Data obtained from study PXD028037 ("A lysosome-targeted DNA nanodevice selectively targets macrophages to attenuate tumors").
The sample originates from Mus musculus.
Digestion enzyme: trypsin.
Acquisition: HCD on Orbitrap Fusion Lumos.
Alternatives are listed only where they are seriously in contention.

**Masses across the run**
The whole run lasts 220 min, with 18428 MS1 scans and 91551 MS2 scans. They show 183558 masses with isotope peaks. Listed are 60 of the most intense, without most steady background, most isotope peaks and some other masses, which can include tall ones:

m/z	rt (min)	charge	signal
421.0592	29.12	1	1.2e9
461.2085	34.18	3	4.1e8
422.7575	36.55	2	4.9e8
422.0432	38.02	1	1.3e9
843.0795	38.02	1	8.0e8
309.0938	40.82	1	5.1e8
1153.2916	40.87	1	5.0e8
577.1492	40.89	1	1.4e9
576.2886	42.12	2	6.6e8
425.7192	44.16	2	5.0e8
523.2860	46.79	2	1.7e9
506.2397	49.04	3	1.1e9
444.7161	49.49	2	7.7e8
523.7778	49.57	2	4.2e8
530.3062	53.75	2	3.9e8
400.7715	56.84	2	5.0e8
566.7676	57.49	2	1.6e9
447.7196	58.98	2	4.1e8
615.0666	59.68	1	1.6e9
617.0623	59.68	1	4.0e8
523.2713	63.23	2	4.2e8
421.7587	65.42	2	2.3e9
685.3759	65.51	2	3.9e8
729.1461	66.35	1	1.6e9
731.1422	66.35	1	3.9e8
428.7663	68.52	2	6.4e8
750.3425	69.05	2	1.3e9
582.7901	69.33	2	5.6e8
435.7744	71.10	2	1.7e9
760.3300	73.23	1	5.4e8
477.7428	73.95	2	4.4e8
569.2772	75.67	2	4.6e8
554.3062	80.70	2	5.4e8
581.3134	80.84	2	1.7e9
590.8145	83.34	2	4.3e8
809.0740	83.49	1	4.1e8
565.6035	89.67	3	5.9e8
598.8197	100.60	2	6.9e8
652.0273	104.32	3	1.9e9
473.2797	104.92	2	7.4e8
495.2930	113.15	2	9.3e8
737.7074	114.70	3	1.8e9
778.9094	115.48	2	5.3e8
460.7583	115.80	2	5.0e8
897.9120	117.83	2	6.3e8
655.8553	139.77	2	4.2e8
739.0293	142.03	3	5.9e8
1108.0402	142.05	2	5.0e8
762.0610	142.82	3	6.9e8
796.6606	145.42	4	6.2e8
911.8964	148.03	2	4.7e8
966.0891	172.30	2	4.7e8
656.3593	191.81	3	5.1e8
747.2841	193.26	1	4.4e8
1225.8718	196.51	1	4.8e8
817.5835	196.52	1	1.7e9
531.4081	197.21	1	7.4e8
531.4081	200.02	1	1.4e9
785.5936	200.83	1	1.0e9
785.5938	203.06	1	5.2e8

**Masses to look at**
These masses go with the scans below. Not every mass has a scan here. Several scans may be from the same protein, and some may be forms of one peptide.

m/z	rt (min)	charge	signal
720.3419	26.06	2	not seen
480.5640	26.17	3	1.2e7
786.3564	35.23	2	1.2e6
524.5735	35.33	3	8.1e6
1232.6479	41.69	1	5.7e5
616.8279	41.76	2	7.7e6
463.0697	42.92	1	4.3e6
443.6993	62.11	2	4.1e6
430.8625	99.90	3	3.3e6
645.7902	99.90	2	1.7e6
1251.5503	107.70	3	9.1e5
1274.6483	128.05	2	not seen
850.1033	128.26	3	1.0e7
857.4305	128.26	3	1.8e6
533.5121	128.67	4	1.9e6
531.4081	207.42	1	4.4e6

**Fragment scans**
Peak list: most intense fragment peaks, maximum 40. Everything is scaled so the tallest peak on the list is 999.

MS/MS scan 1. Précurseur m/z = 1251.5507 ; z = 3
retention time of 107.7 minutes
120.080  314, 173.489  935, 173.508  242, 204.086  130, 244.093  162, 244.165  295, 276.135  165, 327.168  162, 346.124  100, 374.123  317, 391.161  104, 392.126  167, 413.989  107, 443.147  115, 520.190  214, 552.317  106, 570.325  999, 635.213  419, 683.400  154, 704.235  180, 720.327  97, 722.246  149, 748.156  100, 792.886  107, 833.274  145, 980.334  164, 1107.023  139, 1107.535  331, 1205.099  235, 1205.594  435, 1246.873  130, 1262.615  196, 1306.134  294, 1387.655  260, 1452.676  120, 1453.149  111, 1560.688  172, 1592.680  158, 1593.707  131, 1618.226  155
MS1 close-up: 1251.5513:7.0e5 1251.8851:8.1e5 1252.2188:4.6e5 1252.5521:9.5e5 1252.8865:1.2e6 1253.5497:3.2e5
Fragment annotation:
244.165: y2 +PK
570.325: y5 +PQT
683.400: y6 +I
1107.023: y19++
1205.099: y21++ +PV
392.126: b3 +C(+39.99)TF
520.190: b4 +Q
635.213: b5 +D
722.246: b6 +S
980.334: b8 +EE
552.317: y5-H2O
374.123: b3-H2O
704.235: b6-H2O
833.274: b7-H2O
244.093: QD internal
276.135: FQ internal
327.168: PQT internal
346.124: SEE internal
391.161: FQD internal
120.080: Imm-F
1205.594: y21++ isotope
Putative peptide: C(+39.99)TFQDSEEYSNPVSC(+57.02)HLDQQSTEESKIPQTPK
Reliability: 0.40
Alternative assignments: something else - 0.60

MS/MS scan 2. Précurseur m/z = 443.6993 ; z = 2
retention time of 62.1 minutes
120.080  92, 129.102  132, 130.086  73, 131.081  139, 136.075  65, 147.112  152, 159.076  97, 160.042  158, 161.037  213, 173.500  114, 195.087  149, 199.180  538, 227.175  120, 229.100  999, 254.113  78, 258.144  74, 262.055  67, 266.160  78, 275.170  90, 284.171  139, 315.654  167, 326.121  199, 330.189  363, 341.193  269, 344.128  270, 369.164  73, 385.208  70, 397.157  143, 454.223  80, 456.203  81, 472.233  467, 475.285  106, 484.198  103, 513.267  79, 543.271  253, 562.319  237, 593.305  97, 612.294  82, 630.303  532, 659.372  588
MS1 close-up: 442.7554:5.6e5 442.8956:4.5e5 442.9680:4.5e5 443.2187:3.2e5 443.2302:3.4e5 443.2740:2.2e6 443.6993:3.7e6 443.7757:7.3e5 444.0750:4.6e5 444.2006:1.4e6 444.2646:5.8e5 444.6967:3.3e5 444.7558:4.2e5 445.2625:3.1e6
Fragment annotation:
147.112: y1 +K
284.171: y2 +H
341.193: y3 +G
472.233: y4 +M
543.271: y5 +A
630.303: y6 +S
315.654: y6++
344.128: b3 +C(+39.99)IS
129.102: y1-H2O
130.086: y1-NH3
266.160: y2-H2O
454.223: y4-H2O
612.294: y6-H2O
397.157: b4-H2O
229.100: a2
131.081: SA-CO internal
159.076: SA internal
195.087: GH internal
Putative peptide: C(+39.99)ISAMGHK
Reliability: 0.75
Alternative assignments: something else - 0.25

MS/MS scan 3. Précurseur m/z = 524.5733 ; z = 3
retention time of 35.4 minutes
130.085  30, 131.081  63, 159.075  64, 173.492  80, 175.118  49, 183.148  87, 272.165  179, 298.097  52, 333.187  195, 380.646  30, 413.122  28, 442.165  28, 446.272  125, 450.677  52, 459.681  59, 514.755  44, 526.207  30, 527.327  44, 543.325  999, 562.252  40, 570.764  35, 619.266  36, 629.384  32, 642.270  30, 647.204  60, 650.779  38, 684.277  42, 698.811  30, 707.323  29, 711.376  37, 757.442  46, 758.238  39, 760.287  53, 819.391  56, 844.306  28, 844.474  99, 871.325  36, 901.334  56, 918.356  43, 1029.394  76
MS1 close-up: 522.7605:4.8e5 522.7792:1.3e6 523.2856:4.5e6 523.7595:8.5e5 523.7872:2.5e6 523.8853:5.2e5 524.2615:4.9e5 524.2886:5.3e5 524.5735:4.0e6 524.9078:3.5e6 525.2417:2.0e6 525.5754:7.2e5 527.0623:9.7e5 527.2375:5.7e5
Fragment annotation:
175.118: y1 +R
333.187: y3 +TG
446.272: y4 +I
543.325: y5 +P
570.764: y10++
650.779: y11++ +C(+57.02)
707.323: y12++ +L
159.075: b2 +GT
684.277: b6
844.306: b7 +C(+57.02)
901.334: b8 +G
1029.394: b9 +Q
711.376: y7-NH3
562.252: y10-NH3++
642.270: y11-NH3++
698.811: y12-NH3++
442.165: b8-H2O++
131.081: a2
298.097: C(+57.02)H internal
413.122: C(+57.02)HD internal
526.207: LC(+57.02)HD internal
Putative peptide: GTLC(+57.02)HDC(+57.02)GQPITGR
Reliability: 0.99
Alternative assignments: nothing close

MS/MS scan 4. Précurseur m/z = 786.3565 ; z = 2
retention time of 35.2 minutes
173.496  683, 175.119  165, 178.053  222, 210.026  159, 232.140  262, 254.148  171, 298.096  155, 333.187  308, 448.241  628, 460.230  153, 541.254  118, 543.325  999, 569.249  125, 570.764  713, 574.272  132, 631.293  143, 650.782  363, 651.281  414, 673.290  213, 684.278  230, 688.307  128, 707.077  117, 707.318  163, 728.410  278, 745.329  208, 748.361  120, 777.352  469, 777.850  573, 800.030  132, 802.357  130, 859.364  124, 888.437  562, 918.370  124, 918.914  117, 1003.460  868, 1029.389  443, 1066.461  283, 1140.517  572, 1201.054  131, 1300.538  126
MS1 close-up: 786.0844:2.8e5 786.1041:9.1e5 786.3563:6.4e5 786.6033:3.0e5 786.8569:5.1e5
Same neutral mass as scan 3, in a different charge state and at about the same time. Shared peaks include that scan's b6, b9, y1, y3, y5, y10++, y11++ and y12++.
Fragment annotation:
175.119: y1 +R
232.140: y2 +G
333.187: y3 +T
543.325: y5 +PI
728.410: y7 +GQ
888.437: y8 +C(+57.02)
1003.460: y9 +D
1140.517: y10 +H
570.764: y10++
1300.538: y11 +C(+57.02)
650.782: y11++
707.318: y12++ +L
569.249: b5
684.278: b6 +D
1029.389: b9 +C(+57.02)GQ
254.148: b3-H2O
541.254: a5
777.352: precursor-H2O++
777.850: precursor-NH3++
298.096: C(+57.02)H internal
651.281: y11++ isotope
Putative peptide: GTLC(+57.02)HDC(+57.02)GQPITGR
Reliability: 0.99
Alternative assignments: nothing close

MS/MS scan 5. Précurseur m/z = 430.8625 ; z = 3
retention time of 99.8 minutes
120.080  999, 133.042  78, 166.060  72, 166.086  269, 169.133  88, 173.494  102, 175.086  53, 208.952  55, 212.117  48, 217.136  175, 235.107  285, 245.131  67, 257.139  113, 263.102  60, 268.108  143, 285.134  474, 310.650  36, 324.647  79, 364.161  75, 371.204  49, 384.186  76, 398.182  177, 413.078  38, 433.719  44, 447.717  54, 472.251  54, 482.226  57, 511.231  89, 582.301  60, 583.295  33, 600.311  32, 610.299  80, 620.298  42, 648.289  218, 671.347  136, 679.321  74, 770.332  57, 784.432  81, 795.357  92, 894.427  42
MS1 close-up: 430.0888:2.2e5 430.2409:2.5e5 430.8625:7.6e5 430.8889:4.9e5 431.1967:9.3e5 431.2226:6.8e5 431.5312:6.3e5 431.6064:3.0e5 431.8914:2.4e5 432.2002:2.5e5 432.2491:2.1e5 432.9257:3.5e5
Fragment annotation:
166.086: y1 +F
285.134: b2 +FH
511.231: b4 +PE
648.289: b5 +H
324.647: b5++
795.357: b6 +F
398.182: b6++
894.427: b7 +V
447.717: b7++
257.139: a2
620.298: a5
364.161: HPE internal
610.299: PEHFV internal
770.332: PEHFVC(+57.02) internal
120.080: Imm-F
133.042: Imm-C(cam)
Putative peptide: FHPEHFVC(+57.02)AF
Reliability: 0.99
Alternative assignments: nothing close

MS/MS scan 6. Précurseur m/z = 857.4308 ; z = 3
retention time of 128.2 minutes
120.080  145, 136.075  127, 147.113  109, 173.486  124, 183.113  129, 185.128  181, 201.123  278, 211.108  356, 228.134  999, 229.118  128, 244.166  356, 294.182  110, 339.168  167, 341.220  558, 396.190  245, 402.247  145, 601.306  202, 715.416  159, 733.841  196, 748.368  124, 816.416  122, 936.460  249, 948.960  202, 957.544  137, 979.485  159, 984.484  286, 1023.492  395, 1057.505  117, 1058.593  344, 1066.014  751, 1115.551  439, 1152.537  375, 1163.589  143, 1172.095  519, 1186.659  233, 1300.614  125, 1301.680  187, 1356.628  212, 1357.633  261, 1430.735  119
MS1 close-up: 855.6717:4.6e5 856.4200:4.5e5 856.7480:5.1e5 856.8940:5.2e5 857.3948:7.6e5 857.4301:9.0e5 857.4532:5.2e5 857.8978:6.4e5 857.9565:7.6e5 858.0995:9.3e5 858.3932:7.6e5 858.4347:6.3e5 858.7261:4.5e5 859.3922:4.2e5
Fragment annotation:
147.113: y1 +K
244.166: y2 +P
816.416: y7
979.485: y8 +Y
948.960: y16++
984.484: y17++ +A
1066.014: y18++ +Y
1115.551: y19++ +V
1172.095: y20++ +L
228.134: b2 +VQ
341.220: b3 +L
1057.505: y18-NH3++
1163.589: y20-NH3++
211.108: b2-NH3
201.123: EV-CO internal
229.118: EV internal
136.075: Imm-Y
Putative peptide: VQLVYATNIQEPNVYSEVQEPK and a sodium ion in place of a proton (+21.982 Da), position not fixed by the fragments
Reliability: 0.40
Alternative assignments: something else - 0.60

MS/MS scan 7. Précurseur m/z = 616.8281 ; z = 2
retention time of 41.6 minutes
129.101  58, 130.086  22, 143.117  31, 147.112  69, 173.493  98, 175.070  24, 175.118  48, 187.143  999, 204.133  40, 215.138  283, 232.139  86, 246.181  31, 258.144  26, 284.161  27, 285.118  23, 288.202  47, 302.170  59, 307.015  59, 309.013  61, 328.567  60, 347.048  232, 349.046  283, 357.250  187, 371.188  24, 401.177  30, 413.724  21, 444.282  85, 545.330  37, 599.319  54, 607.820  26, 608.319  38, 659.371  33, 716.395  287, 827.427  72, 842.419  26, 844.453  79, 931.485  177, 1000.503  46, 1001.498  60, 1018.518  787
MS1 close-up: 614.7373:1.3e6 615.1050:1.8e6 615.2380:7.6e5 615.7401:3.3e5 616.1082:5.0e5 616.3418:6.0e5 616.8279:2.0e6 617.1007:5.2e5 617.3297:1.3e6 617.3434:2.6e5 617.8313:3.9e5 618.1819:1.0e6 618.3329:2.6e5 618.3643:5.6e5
Fragment annotation:
147.112: y1 +K
357.250: y3 +PL
444.282: y4 +S
545.330: y5 +T
659.371: y6 +N
716.395: y7 +G
844.453: y8 +Q
931.485: y9 +S
1018.518: y10 +S
215.138: b2 +TL
302.170: b3 +S
129.101: y1-H2O
130.086: y1-NH3
827.427: y8-NH3
413.724: y8-H2O++
1000.503: y10-H2O
1001.498: y10-NH3
284.161: b3-H2O
371.188: b4-H2O
187.143: a2
607.820: precursor-H2O++
608.319: precursor-NH3++
175.070: SS internal
401.177: QGNT internal
Putative peptide: TLSSQGNTSPLK
Reliability: 0.99
Alternative assignments: nothing close

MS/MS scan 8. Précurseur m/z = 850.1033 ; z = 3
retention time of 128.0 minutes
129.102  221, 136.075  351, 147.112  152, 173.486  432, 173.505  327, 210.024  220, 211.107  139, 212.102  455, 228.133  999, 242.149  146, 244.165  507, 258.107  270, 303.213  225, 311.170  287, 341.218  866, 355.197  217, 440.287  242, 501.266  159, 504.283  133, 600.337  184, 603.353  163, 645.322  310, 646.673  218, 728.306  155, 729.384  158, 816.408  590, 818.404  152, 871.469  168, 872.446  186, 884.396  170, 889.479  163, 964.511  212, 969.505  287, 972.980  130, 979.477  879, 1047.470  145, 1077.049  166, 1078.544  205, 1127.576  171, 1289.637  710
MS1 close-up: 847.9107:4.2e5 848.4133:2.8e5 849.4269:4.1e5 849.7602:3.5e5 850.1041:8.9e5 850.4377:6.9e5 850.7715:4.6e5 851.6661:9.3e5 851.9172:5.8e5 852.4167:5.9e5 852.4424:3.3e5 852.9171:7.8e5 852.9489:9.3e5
Fragment annotation:
147.112: y1 +K
244.165: y2 +P
501.266: y4 +QE
600.337: y5 +V
729.384: y6 +E
816.408: y7 +S
979.477: y8 +Y
1078.544: y9 +V
1289.637: y11 +PN
645.322: y11++
228.133: b2 +VQ
341.218: b3 +L
440.287: b4 +V
603.353: b5 +Y
889.479: b8 +ATN
129.102: y1-H2O
355.197: y3-H2O
211.107: b2-NH3
871.469: b8-H2O
872.446: b8-NH3
212.102: PN internal
242.149: QL internal
258.107: QE internal
311.170: PNV internal
504.283: QLVY internal
136.075: Imm-Y
Putative peptide: VQLVYATNIQEPNVYSEVQEPK
Reliability: 0.99
Alternative assignments: nothing close

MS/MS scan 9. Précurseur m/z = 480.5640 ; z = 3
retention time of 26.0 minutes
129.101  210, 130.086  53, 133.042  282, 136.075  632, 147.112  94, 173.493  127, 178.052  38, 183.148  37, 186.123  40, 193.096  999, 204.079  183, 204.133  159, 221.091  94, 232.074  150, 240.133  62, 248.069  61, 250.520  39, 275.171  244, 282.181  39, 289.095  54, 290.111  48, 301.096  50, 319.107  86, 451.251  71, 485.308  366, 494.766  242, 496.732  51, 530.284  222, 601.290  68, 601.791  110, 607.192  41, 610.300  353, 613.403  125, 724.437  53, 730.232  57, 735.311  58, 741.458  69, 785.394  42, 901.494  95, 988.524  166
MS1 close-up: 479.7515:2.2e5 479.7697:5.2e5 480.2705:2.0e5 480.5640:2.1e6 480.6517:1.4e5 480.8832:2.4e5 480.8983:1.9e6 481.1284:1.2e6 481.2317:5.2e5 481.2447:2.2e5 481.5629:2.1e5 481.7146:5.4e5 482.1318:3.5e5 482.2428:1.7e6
Fragment annotation:
147.112: y1 +K
204.133: y2 +G
275.171: y3 +A
485.308: y5 +PI
613.403: y6 +K
741.458: y7 +Q
901.494: y8 +C(+57.02)
451.251: y8++
988.524: y9 +S
494.766: y9++
530.284: y10++ +A
610.300: y11++ +C(+57.02)
221.091: b2 +GY
129.101: y1-H2O
130.086: y1-NH3
186.123: y2-H2O
724.437: y7-NH3
601.290: y11-H2O++
601.791: y11-NH3++
193.096: a2
204.079: C(+57.02)A-CO internal
232.074: C(+57.02)A internal
248.069: SC(+57.02) internal
282.181: PIA internal
289.095: C(+57.02)Q internal
301.096: C(+57.02)AS-H2O internal
319.107: C(+57.02)AS internal
133.042: Imm-C(cam)
136.075: Imm-Y
Putative peptide: GYC(+57.02)ASC(+57.02)QKPIAGK
Reliability: 0.99
Alternative assignments: nothing close

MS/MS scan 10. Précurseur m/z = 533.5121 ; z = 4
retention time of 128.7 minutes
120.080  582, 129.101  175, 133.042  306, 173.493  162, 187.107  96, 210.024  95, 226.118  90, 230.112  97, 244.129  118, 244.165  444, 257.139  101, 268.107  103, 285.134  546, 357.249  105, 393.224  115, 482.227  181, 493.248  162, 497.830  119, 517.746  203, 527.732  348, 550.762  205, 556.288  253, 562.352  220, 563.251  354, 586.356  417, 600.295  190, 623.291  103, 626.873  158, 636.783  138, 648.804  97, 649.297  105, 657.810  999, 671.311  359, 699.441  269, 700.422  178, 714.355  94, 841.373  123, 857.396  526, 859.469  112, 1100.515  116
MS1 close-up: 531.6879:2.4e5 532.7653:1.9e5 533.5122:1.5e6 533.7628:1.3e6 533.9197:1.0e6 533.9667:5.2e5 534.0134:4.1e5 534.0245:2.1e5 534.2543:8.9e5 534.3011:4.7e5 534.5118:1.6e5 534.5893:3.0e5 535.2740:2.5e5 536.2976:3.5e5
Fragment annotation:
244.165: y2 +PK
357.249: y3 +L
586.356: y5 +TQ
699.441: y6 +L
859.469: y7 +C(+57.02)
285.134: b2 +FH
527.732: b8++
563.251: b9++ +A
636.783: b10++ +F
129.101: y1-H2O
257.139: a2
120.080: Imm-F
133.042: Imm-C(cam)
Putative peptide: FHPEHFVC(+57.02)AFC(+57.02)LTQLPK
Reliability: 0.99
Alternative assignments: nothing close

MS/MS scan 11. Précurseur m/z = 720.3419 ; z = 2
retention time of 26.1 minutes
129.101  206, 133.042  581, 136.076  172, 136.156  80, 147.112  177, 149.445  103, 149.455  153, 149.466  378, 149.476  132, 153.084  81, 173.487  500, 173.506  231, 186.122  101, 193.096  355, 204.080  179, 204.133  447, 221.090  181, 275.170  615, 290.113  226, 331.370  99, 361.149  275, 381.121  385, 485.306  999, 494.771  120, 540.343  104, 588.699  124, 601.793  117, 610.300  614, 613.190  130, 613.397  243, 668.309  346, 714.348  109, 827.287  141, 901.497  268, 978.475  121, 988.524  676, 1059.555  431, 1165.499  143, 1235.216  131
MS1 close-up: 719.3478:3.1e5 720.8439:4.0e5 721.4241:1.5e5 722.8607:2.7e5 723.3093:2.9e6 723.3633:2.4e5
Same neutral mass as scan 9, at another charge and at about the same time. Shared peaks include scan 9's y2, y3, y5, y6, y8, y9, y9++ and y11++.
Fragment annotation:
147.112: y1 +K
204.133: y2 +G
275.170: y3 +A
485.306: y5 +PI
613.397: y6 +K
901.497: y8 +C(+57.02)Q
988.524: y9 +S
494.771: y9++
1059.555: y10 +A
610.300: y11++ +C(+57.02)
221.090: b2 +GY
381.121: b3 +C(+57.02)
827.287: b7
1165.499: b10 +KPI
129.101: y1-H2O
186.122: y2-H2O
601.793: y11-NH3++
193.096: a2
133.042: Imm-C(cam)
136.076: Imm-Y
Putative peptide: GYC(+57.02)ASC(+57.02)QKPIAGK
Reliability: 0.99
Alternative assignments: nothing close

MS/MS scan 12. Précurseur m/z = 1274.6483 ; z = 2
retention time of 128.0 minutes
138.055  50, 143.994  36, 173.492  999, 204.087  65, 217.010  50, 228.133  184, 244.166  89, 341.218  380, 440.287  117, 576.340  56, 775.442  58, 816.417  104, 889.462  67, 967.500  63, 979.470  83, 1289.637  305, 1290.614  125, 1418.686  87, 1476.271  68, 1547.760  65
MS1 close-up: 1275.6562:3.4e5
Same neutral mass as scan 8, in a different charge state and at about the same time. Recurring here: that scan's b2, b3, b4, b8, y2, y7, y8 and y11.
Fragment annotation:
244.166: y2 +PK
816.417: y7
979.470: y8 +Y
1289.637: y11 +PNV
1418.686: y12 +E
228.133: b2 +VQ
341.218: b3 +L
440.287: b4 +V
775.442: b7 +YAT
889.462: b8 +N
Putative peptide: VQLVYATNIQEPNVYSEVQEPK
Reliability: 0.90
Alternative assignments: nothing close

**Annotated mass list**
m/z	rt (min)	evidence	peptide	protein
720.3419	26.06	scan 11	GYC(+57.02)ASC(+57.02)QKPIAGK	Lpxn
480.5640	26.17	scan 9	GYC(+57.02)ASC(+57.02)QKPIAGK	Lpxn
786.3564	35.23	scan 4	GTLC(+57.02)HDC(+57.02)GQPITGR	Lpxn
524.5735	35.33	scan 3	GTLC(+57.02)HDC(+57.02)GQPITGR	Lpxn
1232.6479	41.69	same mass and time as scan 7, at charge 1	TLSSQGNTSPLK	Lpxn
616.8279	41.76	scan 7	TLSSQGNTSPLK	Lpxn
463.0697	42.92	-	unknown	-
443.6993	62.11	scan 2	C(+39.99)ISAMGHK (uncertain)	Lpxn, if the peptide is right
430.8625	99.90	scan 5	FHPEHFVC(+57.02)AF	Lpxn (or a close relative)
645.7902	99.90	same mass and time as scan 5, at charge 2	FHPEHFVC(+57.02)AF	Lpxn (or a close relative)
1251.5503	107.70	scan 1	C(+39.99)TFQDSEEYSNPVSC(+57.02)HLDQQSTEESKIPQTPK (only a guess)	Lpxn, if the peptide is right
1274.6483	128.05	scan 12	VQLVYATNIQEPNVYSEVQEPK	Lpxn
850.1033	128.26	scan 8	VQLVYATNIQEPNVYSEVQEPK	Lpxn
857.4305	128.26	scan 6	VQLVYATNIQEPNVYSEVQEPK with a sodium ion in place of a proton (+21.982 Da); the site is not settled (only a guess)	Lpxn, if the peptide is right
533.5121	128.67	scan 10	FHPEHFVC(+57.02)AFC(+57.02)LTQLPK	Lpxn
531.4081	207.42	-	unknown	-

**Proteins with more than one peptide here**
- Scans 3, 4, 5, 7, 8, 9, 10, 11 and 12: 6 peptides of Leupaxin (Lpxn, Q99N69). These scans cover residues 46-79, 150-162, 326-339 and 348-364 of its 386 residues. 1 of the peptides could also come from a close relative. Scans 1, 2 and 6 may belong here too.